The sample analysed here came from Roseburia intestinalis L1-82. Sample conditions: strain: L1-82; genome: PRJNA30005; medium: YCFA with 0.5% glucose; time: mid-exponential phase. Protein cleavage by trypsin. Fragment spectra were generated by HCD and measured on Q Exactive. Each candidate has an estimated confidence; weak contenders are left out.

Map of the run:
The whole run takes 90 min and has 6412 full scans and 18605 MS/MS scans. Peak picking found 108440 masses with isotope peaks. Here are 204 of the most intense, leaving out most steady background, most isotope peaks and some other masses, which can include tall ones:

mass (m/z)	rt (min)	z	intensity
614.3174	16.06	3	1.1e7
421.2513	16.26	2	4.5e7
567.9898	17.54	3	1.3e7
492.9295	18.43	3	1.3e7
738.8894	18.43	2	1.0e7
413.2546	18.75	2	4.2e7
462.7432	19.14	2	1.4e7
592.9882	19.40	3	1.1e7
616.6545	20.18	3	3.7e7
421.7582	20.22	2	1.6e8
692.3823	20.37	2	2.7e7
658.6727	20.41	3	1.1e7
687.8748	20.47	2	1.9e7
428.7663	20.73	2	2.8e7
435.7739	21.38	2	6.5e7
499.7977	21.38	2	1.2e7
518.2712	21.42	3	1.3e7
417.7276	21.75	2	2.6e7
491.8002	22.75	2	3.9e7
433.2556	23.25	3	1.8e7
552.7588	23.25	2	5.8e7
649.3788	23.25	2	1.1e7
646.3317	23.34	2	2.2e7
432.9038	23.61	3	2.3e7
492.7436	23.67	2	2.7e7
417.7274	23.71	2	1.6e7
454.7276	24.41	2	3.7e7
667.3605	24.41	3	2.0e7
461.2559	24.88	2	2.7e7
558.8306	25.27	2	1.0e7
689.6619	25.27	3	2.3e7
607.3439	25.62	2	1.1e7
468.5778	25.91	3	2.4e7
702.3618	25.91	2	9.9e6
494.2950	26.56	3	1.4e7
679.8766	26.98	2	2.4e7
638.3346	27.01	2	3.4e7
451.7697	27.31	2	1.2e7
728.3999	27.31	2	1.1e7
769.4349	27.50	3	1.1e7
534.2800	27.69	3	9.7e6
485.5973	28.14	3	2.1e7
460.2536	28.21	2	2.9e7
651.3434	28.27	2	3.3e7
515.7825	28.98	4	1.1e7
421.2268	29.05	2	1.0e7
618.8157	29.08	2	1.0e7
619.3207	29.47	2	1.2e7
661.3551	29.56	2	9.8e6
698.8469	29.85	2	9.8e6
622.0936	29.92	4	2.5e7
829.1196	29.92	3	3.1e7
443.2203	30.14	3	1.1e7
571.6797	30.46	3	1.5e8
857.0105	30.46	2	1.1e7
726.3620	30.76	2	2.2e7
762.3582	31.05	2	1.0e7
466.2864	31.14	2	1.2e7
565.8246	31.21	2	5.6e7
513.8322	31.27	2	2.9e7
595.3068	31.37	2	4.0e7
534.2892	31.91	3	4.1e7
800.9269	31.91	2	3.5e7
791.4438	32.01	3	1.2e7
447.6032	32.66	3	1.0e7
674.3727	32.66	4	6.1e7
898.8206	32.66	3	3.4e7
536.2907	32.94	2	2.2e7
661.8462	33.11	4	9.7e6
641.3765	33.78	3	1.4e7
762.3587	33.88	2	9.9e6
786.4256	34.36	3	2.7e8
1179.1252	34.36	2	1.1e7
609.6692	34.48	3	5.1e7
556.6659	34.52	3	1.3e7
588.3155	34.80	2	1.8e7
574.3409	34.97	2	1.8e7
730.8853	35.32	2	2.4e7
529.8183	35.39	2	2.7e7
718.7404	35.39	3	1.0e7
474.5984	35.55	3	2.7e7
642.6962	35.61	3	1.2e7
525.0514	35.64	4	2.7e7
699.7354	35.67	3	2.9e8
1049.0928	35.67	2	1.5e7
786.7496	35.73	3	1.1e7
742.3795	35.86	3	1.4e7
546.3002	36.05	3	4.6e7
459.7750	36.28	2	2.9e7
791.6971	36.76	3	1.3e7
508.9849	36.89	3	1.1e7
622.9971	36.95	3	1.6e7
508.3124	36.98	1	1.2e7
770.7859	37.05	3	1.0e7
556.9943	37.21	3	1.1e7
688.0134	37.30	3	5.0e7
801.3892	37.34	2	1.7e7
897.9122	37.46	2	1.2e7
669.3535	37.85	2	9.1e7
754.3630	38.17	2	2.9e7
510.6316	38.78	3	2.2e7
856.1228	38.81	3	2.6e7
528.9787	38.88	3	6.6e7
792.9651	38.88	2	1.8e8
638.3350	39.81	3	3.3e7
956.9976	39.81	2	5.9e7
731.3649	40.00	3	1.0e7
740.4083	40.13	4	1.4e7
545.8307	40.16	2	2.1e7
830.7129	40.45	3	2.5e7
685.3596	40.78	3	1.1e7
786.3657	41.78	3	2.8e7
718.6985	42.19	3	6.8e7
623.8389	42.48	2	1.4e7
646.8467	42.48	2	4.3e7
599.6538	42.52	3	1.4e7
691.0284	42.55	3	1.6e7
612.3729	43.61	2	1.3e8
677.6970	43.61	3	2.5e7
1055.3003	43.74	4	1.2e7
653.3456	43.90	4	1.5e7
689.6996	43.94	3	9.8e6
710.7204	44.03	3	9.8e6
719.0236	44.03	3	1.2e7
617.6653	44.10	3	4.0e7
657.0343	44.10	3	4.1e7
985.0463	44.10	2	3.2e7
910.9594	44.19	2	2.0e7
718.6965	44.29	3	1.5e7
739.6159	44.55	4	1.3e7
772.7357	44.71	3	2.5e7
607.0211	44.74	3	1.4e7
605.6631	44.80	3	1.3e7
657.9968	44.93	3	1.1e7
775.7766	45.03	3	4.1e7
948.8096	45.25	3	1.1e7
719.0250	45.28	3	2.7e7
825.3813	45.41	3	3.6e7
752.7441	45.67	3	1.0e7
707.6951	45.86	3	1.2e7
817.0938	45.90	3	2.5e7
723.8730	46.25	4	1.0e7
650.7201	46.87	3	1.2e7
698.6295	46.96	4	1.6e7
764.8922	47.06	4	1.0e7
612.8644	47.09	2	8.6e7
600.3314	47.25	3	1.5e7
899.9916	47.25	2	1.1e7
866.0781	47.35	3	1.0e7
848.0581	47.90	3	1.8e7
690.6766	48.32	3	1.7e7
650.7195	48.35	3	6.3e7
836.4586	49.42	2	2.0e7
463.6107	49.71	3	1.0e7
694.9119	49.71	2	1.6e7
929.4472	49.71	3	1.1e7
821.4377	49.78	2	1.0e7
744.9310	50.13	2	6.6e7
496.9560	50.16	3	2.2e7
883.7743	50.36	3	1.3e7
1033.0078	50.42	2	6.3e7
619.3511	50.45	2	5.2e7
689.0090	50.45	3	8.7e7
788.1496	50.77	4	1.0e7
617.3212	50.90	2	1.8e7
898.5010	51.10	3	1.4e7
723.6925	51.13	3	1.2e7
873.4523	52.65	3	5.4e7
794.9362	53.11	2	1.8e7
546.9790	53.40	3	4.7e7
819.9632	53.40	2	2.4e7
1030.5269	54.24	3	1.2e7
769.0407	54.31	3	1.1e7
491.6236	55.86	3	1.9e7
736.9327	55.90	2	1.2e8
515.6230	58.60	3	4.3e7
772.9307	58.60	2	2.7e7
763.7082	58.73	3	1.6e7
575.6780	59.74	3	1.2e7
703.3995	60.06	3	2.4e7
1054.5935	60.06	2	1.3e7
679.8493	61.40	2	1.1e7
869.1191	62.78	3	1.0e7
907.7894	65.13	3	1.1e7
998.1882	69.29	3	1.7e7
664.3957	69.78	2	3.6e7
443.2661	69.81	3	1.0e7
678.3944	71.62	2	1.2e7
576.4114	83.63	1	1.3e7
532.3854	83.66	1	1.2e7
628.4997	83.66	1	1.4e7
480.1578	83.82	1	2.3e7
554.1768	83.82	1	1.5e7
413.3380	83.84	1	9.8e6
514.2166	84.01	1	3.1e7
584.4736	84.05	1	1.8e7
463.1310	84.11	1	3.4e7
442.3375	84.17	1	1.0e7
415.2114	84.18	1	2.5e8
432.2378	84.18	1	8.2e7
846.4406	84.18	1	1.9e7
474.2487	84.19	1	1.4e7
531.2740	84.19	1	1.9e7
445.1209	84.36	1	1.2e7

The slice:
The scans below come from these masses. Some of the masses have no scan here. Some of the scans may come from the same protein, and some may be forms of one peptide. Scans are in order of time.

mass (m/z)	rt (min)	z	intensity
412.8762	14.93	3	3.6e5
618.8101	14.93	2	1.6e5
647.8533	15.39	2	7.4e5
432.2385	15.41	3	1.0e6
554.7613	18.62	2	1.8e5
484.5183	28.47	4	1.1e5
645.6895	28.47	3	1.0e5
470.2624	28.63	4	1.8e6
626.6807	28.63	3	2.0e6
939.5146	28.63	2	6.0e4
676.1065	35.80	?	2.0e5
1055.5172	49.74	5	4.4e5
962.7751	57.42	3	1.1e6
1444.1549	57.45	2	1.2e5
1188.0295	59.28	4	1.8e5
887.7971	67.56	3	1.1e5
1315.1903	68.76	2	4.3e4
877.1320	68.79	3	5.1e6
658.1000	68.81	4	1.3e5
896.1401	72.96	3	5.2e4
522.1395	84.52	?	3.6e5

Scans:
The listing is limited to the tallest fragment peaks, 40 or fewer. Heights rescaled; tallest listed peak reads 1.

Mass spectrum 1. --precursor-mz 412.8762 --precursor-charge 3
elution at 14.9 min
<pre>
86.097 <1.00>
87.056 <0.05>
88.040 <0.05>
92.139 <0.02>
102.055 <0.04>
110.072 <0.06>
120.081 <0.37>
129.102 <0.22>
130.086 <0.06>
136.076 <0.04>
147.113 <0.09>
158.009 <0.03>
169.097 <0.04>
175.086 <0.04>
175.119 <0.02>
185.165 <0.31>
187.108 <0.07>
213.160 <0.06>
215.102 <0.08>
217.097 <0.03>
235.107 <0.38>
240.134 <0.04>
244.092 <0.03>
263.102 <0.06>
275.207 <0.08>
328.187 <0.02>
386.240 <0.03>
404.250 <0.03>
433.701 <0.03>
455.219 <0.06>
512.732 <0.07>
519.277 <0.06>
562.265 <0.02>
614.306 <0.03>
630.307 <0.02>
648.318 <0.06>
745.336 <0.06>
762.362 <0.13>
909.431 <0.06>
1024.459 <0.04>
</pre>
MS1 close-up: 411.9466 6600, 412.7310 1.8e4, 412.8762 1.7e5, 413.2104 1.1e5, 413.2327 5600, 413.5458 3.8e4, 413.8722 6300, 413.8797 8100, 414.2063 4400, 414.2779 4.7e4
Best match: IVDFNEDEKK (very strong, 99%)
Marked peaks:
147.113,y1
275.207,y2
404.250,y3
519.277,y4
648.318,y5
762.362,y6
909.431,y7
455.219,y7^2
1024.459,y8
512.732,y8^2
562.265,y9^2
213.160,b2
328.187,b3
129.102,y1-H2O
130.086,y1-NH3
386.240,y3-H2O
630.307,y5-H2O
745.336,y6-NH3
185.165,a2
187.108,internal-VD-CO
215.102,internal-VD
235.107,internal-DF-CO
244.092,internal-NE
263.102,internal-DF
86.097,imm. L/I
87.056,imm. N
88.040,imm. D
102.055,imm. E
120.081,imm. F

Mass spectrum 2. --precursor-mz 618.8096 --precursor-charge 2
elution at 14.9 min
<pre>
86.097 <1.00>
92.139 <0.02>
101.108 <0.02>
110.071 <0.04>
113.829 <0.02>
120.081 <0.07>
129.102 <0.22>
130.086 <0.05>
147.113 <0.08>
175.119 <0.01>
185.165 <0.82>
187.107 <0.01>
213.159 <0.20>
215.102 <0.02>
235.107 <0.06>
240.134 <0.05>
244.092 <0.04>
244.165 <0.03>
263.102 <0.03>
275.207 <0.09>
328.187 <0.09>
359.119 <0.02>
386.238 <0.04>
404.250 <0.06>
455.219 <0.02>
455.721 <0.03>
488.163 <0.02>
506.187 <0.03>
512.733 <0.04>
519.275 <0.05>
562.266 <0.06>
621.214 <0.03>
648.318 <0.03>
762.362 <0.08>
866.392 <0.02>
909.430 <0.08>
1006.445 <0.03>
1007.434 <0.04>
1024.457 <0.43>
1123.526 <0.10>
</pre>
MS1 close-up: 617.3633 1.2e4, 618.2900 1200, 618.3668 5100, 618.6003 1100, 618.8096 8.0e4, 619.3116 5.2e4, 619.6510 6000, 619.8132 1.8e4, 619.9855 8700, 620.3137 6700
The same neutral mass as scan 1, in a different charge state and at about the same time. The peaks in common include scan 1's y4, y5, y6, y7, y7^2, y8, y8^2 and y9^2.
Best match: IVDFNEDEKK (very strong, 99%)
Marked peaks:
147.113,y1
275.207,y2
404.250,y3
519.275,y4
648.318,y5
762.362,y6
909.430,y7
455.219,y7^2
1024.457,y8
512.733,y8^2
1123.526,y9
562.266,y9^2
213.159,b2
328.187,b3
129.102,y1-H2O
130.086,y1-NH3
386.238,y3-H2O
1006.445,y8-H2O
1007.434,y8-NH3
185.165,a2
187.107,internal-VD-CO
215.102,internal-VD
235.107,internal-DF-CO
244.092,internal-NE
263.102,internal-DF
359.119,internal-NED
488.163,internal-NEDE
506.187,internal-DFNE
86.097,imm. L/I
101.108,imm. K
120.081,imm. F
455.721,y7^2+i

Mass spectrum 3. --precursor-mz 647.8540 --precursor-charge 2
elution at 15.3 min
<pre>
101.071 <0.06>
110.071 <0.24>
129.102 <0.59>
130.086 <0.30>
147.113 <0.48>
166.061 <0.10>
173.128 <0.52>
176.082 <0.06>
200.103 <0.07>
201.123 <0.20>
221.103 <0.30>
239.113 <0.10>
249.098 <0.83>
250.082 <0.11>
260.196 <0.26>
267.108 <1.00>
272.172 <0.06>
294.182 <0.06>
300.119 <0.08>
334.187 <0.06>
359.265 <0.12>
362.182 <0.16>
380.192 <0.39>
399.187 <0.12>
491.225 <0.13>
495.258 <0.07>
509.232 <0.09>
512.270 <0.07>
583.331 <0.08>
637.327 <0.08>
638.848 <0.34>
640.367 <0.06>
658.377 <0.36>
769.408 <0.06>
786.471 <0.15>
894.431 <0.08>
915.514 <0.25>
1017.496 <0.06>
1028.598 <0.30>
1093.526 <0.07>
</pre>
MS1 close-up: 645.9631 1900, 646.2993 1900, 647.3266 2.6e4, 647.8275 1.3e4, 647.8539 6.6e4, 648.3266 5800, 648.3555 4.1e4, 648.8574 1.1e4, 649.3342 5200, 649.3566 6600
Best match: EHIEKPSDVLK (very strong, 99%)
Marked peaks:
147.113,y1
260.196,y2
359.265,y3
658.377,y6
786.471,y7
915.514,y8
1028.598,y9
583.331,y10^2
267.108,b2
380.192,b3
509.232,b4
637.327,b5
129.102,y1-H2O
130.086,y1-NH3
640.367,y6-H2O
249.098,b2-H2O
362.182,b3-H2O
491.225,b4-H2O
1017.496,b9-H2O
239.113,a2
638.848,precursor-H2O^2
300.119,internal-PSD
399.187,internal-PSDV
512.270,internal-PSDVL
110.071,imm. H

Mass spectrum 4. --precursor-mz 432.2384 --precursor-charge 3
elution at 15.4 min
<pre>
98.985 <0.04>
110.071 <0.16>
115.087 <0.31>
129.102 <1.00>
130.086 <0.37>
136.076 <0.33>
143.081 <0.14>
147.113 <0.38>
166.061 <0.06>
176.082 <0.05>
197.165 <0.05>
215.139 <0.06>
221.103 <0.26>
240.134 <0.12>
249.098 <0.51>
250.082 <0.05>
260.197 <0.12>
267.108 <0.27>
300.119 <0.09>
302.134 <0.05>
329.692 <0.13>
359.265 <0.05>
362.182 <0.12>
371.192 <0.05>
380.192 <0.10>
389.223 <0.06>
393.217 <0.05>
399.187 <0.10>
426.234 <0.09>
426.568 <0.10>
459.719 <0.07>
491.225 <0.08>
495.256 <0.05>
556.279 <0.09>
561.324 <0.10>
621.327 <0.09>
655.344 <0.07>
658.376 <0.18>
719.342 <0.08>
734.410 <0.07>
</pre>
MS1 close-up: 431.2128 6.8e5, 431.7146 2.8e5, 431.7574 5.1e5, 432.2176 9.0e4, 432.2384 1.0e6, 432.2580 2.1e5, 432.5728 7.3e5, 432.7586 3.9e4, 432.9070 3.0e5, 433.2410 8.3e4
Same neutral mass as scan 3, at another charge and at about the same time. Recurring here: that scan's b2, b3, y1, y2, y3 and y6.
Best match: EHIEKPSDVLK (very strong, 99%)
Marked peaks:
147.113,y1
260.197,y2
359.265,y3
561.324,y5
658.376,y6
329.692,y6^2
389.223,y10^3
267.108,b2
380.192,b3
129.102,y1-H2O
130.086,y1-NH3
249.098,b2-H2O
362.182,b3-H2O
491.225,b4-H2O
459.719,b8-H2O^2
426.234,precursor-H2O^3
300.119,internal-PSD
302.134,internal-SDV
399.187,internal-PSDV
110.071,imm. H
426.568,precursor-H2O^3+i

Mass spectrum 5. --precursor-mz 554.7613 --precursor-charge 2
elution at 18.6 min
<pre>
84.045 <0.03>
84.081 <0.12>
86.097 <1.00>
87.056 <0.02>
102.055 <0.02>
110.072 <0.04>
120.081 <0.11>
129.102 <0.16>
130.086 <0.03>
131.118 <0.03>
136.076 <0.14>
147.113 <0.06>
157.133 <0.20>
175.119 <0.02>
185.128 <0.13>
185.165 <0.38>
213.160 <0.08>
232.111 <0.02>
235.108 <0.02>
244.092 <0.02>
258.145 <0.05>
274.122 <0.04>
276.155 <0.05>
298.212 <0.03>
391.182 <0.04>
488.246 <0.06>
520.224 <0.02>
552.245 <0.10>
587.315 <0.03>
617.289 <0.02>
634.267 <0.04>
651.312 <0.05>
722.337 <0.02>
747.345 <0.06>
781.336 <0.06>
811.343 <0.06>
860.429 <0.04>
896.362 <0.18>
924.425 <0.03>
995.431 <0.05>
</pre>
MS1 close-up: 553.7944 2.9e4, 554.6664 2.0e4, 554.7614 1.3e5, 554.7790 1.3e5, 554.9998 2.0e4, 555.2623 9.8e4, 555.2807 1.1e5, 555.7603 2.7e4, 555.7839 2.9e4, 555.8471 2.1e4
Against scan 2, the neutral mass is about 128.10 Da lighter. The peaks in common include scan 2's b2 and y1. Shifted by that mass: that scan's y3 to 276.155 (y2 here), y4 to 391.182 (y3 here), y5 to 520.224 (y4 here), y6 to 634.267 (y5 here), y7 to 781.336 (y6 here).
Best match: IVDFNEDEK (very strong, 99%)
Marked peaks:
147.113,y1
276.155,y2
391.182,y3
520.224,y4
634.267,y5
781.336,y6
896.362,y7
995.431,y8
213.160,b2
129.102,y1-H2O
130.086,y1-NH3
258.145,y2-H2O
185.165,a2
244.092,internal-NE
84.045,imm. E-H2O
84.081,imm. K-NH3
86.097,imm. L/I
87.056,imm. N
102.055,imm. E
120.081,imm. F
Likely also present: AIIC[Carbamidomethyl]VGGGSM[Oxidation]K (2+), giving b2 185.128, b3 298.212, y6 552.245, y7 651.312, y8 811.343, y9 924.425

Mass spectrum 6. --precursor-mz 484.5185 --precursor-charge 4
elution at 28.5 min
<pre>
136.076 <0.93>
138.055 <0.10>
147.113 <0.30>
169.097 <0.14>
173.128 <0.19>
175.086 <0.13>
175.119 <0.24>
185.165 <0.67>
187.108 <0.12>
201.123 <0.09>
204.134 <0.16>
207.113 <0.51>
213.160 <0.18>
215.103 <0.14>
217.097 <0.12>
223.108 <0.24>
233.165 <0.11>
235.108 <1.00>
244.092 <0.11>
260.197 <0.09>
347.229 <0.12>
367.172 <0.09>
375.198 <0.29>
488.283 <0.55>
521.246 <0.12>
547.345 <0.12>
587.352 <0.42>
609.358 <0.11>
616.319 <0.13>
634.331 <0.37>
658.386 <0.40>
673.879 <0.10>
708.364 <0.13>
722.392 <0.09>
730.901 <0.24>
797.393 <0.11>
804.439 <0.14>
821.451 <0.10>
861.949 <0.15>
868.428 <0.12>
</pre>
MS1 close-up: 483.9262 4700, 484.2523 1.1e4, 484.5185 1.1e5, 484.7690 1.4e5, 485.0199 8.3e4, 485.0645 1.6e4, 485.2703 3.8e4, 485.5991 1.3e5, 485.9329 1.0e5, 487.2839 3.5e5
Best match: IVDFNEDEKK[Carbamidomethyl]ISLSIK (very weak, 30%); or IVDFNEDEK[Carbamidomethyl]KISLSIK (very weak, 30%)
These differ only in where the modification sits.
Marked peaks under the best match:
147.113,y1
260.197,y2
347.229,y3
547.345,y5
609.358,y10^2
673.879,y11^2
730.901,y12^2
804.439,y13^2
861.949,y14^2
213.160,b2
722.392,y12-NH3^2
185.165,a2

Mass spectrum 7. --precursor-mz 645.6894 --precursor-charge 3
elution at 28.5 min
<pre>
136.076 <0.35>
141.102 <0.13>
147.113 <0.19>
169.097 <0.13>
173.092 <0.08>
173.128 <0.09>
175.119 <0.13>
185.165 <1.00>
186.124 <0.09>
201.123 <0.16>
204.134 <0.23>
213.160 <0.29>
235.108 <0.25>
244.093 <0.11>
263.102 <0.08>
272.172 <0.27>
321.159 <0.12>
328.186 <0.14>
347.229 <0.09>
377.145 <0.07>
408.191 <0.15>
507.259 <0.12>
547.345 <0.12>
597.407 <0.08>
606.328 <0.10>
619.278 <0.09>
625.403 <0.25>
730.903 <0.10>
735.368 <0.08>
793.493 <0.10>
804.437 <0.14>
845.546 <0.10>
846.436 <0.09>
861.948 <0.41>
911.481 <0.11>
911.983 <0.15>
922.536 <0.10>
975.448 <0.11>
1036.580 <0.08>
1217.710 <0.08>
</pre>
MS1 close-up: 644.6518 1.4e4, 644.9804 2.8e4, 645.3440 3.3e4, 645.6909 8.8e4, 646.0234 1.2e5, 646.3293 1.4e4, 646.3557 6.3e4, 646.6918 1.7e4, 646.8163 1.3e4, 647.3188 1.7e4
Compared with scan 1, the neutral mass is about 698.44 Da heavier. Shared peaks include that scan's b2, b3 and y1. Shifted by that mass, divided by the ion's charge: scan 1's y4 to 1217.710 (y10 here), y7^2 to 804.437 (y13^2 here), y8^2 to 861.948 (y14^2 here), y9^2 to 911.481 (y15^2 here).
Best match: IVDFNEDEKK[Carbamidomethyl]ISLSIK (moderate, 70%)
Marked peaks:
147.113,y1
347.229,y3
547.345,y5
845.546,y7
1217.710,y10
730.903,y12^2
804.437,y13^2
861.948,y14^2
911.481,y15^2
213.160,b2
328.186,b3
185.165,a2
173.128,internal-IS-CO
201.123,internal-IS
235.108,internal-DF-CO
244.093,internal-NE
263.102,internal-DF
377.145,internal-DFN
911.983,y15^2+i

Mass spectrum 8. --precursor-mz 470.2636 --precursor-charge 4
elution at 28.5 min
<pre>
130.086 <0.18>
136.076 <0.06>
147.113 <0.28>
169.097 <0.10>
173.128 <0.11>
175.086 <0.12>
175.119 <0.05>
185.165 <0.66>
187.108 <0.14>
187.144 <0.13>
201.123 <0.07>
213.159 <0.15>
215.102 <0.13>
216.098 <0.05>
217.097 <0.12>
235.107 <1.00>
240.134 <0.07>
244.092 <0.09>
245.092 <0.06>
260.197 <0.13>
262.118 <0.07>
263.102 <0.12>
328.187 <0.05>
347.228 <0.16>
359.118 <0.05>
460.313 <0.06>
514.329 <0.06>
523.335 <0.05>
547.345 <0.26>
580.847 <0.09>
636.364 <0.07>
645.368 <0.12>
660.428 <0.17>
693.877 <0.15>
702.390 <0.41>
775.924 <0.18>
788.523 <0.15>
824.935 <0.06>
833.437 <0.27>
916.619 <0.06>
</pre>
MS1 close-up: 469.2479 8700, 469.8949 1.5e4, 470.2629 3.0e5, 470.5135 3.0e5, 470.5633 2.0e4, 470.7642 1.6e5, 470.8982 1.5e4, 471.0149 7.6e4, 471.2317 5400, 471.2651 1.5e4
Compared with scan 1, this peptide measures about 641.42 Da heavier. The peaks in common include scan 1's b2, b3 and y1. Shifted by that mass, divided by the ion's charge: scan 1's y2 to 916.619 (y8 here), y7^2 to 775.924 (y13^2 here), y8^2 to 833.437 (y14^2 here).
Best match: IVDFNEDEKKISLSIK (very strong, 99%)
Marked peaks:
147.113,y1
260.197,y2
347.228,y3
460.313,y4
547.345,y5
660.428,y6
788.523,y7
916.619,y8
523.335,y9^2
580.847,y10^2
645.368,y11^2
702.390,y12^2
775.924,y13^2
833.437,y14^2
213.159,b2
328.187,b3
130.086,y1-NH3
514.329,y9-H2O^2
636.364,y11-H2O^2
693.877,y12-NH3^2
185.165,a2
173.128,internal-IS-CO
187.108,internal-VD-CO
201.123,internal-IS
215.102,internal-VD
216.098,internal-NE-CO
235.107,internal-DF-CO
244.092,internal-NE
262.118,internal-FN
263.102,internal-DF
359.118,internal-NED

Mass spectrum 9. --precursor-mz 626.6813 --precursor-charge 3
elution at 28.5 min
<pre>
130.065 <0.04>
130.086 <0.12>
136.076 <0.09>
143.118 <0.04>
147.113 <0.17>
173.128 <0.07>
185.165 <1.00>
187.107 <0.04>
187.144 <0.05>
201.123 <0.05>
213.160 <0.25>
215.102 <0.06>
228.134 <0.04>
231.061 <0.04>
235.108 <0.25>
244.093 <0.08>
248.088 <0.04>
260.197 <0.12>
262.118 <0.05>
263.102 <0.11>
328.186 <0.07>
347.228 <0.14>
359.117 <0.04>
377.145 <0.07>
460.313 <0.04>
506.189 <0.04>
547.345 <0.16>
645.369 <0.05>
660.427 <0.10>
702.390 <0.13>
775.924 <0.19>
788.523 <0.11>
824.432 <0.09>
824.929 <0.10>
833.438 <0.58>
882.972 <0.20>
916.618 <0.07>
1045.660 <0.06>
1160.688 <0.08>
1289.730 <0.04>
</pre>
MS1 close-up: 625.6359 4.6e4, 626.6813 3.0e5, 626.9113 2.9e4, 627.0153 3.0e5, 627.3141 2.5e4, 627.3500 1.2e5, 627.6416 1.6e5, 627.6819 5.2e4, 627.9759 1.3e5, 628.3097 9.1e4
Same neutral mass as scan 8, at another charge and at about the same time. Recurring here: scan 8's y5, y6, y7, y8, y11^2, y12^2, y13^2 and y14^2.
Best match: IVDFNEDEKKISLSIK (very strong, 99%)
Marked peaks:
147.113,y1
260.197,y2
347.228,y3
460.313,y4
547.345,y5
660.427,y6
788.523,y7
916.618,y8
1045.660,y9
1160.688,y10
1289.730,y11
645.369,y11^2
702.390,y12^2
775.924,y13^2
833.438,y14^2
882.972,y15^2
213.160,b2
328.186,b3
130.086,y1-NH3
824.432,y14-H2O^2
824.929,y14-NH3^2
185.165,a2
173.128,internal-IS-CO
187.107,internal-VD-CO
201.123,internal-IS
215.102,internal-VD
235.108,internal-DF-CO
244.093,internal-NE
262.118,internal-FN
263.102,internal-DF
359.117,internal-NED
377.145,internal-DFN
506.189,internal-DFNE

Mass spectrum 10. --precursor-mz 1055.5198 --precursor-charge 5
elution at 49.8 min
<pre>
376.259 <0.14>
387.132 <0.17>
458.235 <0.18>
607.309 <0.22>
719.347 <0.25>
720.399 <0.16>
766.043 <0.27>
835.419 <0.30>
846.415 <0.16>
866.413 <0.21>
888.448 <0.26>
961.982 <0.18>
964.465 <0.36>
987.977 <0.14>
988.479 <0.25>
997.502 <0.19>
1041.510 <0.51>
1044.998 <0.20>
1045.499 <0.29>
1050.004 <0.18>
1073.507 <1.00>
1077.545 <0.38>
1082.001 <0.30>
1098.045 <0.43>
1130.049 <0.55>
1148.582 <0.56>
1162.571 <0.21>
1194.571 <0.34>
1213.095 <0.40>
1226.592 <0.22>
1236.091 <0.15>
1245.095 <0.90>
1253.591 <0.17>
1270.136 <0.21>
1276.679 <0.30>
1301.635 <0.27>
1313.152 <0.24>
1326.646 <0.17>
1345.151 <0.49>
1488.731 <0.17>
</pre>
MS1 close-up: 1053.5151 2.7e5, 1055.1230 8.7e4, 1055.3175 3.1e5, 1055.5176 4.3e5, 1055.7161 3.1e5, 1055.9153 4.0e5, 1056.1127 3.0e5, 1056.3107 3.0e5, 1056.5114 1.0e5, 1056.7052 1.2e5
Best match: no confident match

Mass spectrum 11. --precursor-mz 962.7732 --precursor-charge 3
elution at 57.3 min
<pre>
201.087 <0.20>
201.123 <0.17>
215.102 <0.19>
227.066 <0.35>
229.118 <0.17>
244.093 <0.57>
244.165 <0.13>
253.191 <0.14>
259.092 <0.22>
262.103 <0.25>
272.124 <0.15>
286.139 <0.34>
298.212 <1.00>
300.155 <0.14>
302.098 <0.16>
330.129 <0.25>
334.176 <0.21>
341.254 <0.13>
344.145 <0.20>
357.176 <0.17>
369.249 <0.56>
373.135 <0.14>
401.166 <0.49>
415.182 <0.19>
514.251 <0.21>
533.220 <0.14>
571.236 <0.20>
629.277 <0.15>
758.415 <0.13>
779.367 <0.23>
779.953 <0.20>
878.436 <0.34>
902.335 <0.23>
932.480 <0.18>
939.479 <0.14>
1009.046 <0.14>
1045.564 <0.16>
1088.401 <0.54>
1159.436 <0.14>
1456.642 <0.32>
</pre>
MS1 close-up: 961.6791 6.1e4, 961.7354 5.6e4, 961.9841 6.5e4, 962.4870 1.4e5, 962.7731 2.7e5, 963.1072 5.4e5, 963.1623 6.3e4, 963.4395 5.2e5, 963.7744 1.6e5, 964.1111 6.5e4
Best match: ALLAPETNESEDADVADVDIDAVAAEEN (weak, 60%)
Marked peaks:
262.103,y2
533.220,y5
298.212,b3
369.249,b4
939.479,b9
1456.642,b14
244.093,y2-H2O
373.135,y3-H2O
341.254,a4
272.124,internal-AAE
286.139,internal-ADV
300.155,internal-IDA
302.098,internal-DAD
330.129,internal-DVD
344.145,internal-DID
357.176,internal-ADVA
401.166,internal-DADV
415.182,internal-DIDA
571.236,internal-PETNE

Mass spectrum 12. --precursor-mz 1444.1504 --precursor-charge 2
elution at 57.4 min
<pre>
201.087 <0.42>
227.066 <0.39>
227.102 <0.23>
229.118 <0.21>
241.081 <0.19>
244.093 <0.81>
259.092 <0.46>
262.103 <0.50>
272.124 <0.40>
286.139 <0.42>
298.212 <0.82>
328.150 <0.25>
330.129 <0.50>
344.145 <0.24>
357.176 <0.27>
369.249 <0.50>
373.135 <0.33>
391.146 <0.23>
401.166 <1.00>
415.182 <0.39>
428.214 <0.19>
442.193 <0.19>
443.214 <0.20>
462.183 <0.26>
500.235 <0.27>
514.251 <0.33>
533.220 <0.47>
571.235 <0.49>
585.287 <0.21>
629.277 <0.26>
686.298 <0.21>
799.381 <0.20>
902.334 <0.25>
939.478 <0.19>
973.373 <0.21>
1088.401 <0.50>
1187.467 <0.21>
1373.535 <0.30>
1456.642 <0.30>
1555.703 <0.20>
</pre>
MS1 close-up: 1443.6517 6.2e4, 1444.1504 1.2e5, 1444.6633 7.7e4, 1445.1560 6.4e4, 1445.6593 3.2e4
Best match: ALLAPETNESEDADVADVDIDAVAAEEN picked at isotope +1 (strong, 90%)
Marked peaks:
262.103,y2
391.146,y3
462.183,y4
533.220,y5
298.212,b3
369.249,b4
939.478,b9
1456.642,b14
1555.703,b15
244.093,y2-H2O
373.135,y3-H2O
686.298,y7-NH3
272.124,internal-AAE
286.139,internal-ADV
328.150,internal-PET
330.129,internal-DVD
344.145,internal-DID
357.176,internal-ADVA
401.166,internal-DADV
415.182,internal-DIDA
442.193,internal-PETN
443.214,internal-DVDI
571.235,internal-PETNE

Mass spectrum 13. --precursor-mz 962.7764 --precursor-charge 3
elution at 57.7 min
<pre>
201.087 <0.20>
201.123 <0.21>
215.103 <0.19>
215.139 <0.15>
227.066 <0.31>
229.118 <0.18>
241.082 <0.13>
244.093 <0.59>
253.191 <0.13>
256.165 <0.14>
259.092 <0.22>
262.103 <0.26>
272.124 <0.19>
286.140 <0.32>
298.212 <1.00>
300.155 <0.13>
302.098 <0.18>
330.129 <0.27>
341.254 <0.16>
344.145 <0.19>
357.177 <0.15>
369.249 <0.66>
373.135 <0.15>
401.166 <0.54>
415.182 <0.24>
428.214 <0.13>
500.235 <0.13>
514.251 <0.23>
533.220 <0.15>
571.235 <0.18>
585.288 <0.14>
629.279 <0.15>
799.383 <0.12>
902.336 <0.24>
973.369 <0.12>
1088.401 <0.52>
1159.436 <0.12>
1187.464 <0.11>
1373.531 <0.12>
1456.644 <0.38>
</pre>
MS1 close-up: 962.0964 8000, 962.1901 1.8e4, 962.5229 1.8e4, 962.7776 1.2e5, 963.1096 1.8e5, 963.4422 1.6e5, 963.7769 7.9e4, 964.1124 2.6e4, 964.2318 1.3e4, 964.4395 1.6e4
Best match: ALLAPETNESEDADVADVDIDAVAAEEN (weak, 60%)
Marked peaks:
262.103,y2
533.220,y5
298.212,b3
369.249,b4
1456.644,b14
244.093,y2-H2O
373.135,y3-H2O
341.254,a4
272.124,internal-AAE
286.140,internal-ADV
300.155,internal-IDA
302.098,internal-DAD
330.129,internal-DVD
344.145,internal-DID
357.177,internal-ADVA
401.166,internal-DADV
415.182,internal-DIDA
571.235,internal-PETNE

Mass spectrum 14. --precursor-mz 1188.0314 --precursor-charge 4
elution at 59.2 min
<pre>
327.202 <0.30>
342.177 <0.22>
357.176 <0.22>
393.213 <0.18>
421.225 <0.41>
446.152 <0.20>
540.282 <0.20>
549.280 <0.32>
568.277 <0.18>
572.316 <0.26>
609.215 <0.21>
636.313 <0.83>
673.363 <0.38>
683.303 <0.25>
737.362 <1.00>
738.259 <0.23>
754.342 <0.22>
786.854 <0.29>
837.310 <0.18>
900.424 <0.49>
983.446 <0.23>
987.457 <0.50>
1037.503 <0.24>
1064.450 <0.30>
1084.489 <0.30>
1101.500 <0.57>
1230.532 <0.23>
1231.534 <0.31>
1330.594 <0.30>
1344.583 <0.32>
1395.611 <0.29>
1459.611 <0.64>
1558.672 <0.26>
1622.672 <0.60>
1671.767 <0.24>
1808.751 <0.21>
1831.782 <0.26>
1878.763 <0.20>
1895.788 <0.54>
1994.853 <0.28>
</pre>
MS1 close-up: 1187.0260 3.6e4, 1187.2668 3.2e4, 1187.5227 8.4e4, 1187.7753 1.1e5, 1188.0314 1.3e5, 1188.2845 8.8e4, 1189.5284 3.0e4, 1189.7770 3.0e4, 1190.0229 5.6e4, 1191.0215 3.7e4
Best match: unidentified

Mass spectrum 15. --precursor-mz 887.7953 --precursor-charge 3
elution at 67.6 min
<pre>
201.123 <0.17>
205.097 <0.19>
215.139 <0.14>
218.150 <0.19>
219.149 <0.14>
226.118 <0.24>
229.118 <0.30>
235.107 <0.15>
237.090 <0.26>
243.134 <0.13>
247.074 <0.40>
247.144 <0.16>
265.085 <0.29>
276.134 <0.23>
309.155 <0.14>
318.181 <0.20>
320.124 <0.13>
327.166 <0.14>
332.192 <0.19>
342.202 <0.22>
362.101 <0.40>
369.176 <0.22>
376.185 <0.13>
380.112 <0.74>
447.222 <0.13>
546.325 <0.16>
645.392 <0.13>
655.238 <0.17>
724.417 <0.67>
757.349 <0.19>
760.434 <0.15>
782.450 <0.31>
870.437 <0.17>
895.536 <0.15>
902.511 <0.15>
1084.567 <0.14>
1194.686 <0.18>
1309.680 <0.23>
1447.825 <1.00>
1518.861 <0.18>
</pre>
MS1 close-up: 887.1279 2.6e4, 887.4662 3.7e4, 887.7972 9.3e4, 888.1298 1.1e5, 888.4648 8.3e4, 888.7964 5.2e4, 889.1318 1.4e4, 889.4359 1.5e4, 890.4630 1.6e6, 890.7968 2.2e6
Best match: M[Dioxidation]TDFGAFVELAPGVDALLHVSQIAK (weak, 40%)
Marked peaks:
218.150,y2
546.325,y5
645.392,y6
782.450,y7
895.536,y8
1194.686,y11
1447.825,y14
724.417,y14^2
1518.861,y15
265.085,b2
380.112,b3
655.238,b6
201.123,y2-NH3
247.074,b2-H2O
362.101,b3-H2O
237.090,a2
205.097,internal-FG
215.139,internal-EL-CO
219.149,internal-FV-CO
226.118,internal-APG
229.118,internal-VE
243.134,internal-EL
247.144,internal-FV
276.134,internal-FGA
318.181,internal-AFV
320.124,internal-DFG
342.202,internal-VEL
369.176,internal-PGVD
376.185,internal-FVE
447.222,internal-AFVE

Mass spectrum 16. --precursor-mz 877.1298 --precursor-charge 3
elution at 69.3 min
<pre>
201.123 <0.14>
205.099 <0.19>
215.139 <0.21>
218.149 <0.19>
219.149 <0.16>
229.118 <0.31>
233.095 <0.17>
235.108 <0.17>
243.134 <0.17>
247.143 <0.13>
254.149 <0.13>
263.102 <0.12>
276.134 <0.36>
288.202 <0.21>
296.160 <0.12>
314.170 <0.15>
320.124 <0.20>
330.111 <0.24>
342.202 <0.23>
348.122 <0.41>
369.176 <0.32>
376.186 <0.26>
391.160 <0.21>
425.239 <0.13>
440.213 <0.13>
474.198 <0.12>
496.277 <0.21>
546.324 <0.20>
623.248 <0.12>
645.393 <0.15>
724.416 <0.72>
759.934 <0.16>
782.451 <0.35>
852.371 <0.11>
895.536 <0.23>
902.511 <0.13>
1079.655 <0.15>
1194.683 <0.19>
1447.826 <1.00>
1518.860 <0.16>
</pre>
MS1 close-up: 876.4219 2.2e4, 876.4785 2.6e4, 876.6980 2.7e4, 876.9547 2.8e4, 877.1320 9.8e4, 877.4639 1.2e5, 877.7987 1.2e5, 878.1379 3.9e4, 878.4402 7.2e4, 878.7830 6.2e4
Best match: MTDFGAFVELAPGVDALLHVSQIAK (very strong, 99%)
Marked peaks:
218.149,y2
546.324,y5
645.393,y6
782.451,y7
895.536,y8
1079.655,y10
1194.683,y11
1447.826,y14
724.416,y14^2
1518.860,y15
759.934,y15^2
233.095,b2
348.122,b3
623.248,b6
201.123,y2-NH3
330.111,b3-H2O
205.099,a2
320.124,a3
215.139,internal-EL-CO
219.149,internal-FV-CO
229.118,internal-VE
235.108,internal-DF-CO
243.134,internal-EL
247.143,internal-FV
254.149,internal-PGV
263.102,internal-DF
276.134,internal-FGA
296.160,internal-ELA-H2O
314.170,internal-ELA
342.202,internal-VEL
369.176,internal-PGVD
376.186,internal-FVE
391.160,internal-DFGA
440.213,internal-PGVDA

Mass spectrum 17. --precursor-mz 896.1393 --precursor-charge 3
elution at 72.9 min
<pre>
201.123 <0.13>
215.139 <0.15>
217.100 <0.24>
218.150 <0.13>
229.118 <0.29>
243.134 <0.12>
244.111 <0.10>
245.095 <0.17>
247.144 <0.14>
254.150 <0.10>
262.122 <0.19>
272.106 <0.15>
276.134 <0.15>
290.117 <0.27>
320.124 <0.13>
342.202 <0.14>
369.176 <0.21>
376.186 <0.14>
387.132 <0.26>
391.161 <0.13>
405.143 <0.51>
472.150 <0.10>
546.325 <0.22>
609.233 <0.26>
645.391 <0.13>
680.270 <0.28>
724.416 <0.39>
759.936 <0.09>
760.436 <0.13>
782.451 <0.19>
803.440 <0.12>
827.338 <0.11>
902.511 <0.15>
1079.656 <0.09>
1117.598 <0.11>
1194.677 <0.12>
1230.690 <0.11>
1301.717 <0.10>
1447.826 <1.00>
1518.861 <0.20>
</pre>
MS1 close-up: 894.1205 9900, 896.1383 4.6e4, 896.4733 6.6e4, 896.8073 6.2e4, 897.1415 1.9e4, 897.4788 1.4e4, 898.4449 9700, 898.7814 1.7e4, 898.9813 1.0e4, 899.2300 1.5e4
Against scan 16, the neutral mass is about 57.03 Da heavier. The peaks in common include scan 16's y6, y7, y10, y11, y14, y14^2, y15 and y15^2. Shifted by that mass: that scan's b2 to 290.117, b3 to 405.143, b6 to 680.270.
Best match: [Carbamidomethyl]-MTDFGAFVELAPGVDALLHVSQIAK (moderate, 75%)
Marked peaks:
218.150,y2
546.325,y5
645.391,y6
782.451,y7
1079.656,y10
1194.677,y11
1447.826,y14
724.416,y14^2
1518.861,y15
759.936,y15^2
290.117,b2
405.143,b3
609.233,b5
680.270,b6
827.338,b7
201.123,y2-NH3
272.106,b2-H2O
387.132,b3-H2O
262.122,a2
215.139,internal-EL-CO
229.118,internal-VE
243.134,internal-EL
247.144,internal-FV
254.150,internal-PGV
276.134,internal-FGA
320.124,internal-DFG
342.202,internal-VEL
369.176,internal-PGVD
376.186,internal-FVE
391.161,internal-DFGA
760.436,y15^2+i

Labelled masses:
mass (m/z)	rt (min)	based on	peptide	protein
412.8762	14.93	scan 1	IVDFNEDEKK	rps1
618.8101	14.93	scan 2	IVDFNEDEKK	rps1
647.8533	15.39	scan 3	EHIEKPSDVLK	rps1
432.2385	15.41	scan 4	EHIEKPSDVLK	rps1
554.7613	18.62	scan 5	IVDFNEDEK	rps1
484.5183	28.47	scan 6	IVDFNEDEKK[Carbamidomethyl]ISLSIK (only a guess)	rps1, if the peptide is right
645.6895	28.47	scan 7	IVDFNEDEKK[Carbamidomethyl]ISLSIK (uncertain)	rps1, if the peptide is right
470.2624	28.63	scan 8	IVDFNEDEKKISLSIK	rps1
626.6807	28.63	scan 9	IVDFNEDEKKISLSIK	rps1
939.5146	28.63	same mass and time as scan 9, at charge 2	IVDFNEDEKKISLSIK	rps1
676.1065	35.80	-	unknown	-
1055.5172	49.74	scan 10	unknown	-
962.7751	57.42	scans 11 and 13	ALLAPETNESEDADVADVDIDAVAAEEN (uncertain)	rps1, if the peptide is right
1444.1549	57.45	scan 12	ALLAPETNESEDADVADVDIDAVAAEEN picked at isotope +1	rps1
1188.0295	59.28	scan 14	unknown	-
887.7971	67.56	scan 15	M[Dioxidation]TDFGAFVELAPGVDALLHVSQIAK (only a guess)	rps1, if the peptide is right
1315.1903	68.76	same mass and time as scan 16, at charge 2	MTDFGAFVELAPGVDALLHVSQIAK	rps1
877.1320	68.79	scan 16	MTDFGAFVELAPGVDALLHVSQIAK	rps1
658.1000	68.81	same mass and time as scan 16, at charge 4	MTDFGAFVELAPGVDALLHVSQIAK	rps1
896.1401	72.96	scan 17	[Carbamidomethyl]-MTDFGAFVELAPGVDALLHVSQIAK (uncertain)	rps1, if the peptide is right
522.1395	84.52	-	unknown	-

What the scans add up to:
- Scans 1, 2, 3, 4, 5, 8, 9, 12 and 16: 6 peptides of 30S ribosomal protein S1 (rps1, C7GDH9). These scans cover residues 287-322 and 331-374 of its 374 residues. Scans 6, 7, 11, 13, 15 and 17 may belong here too.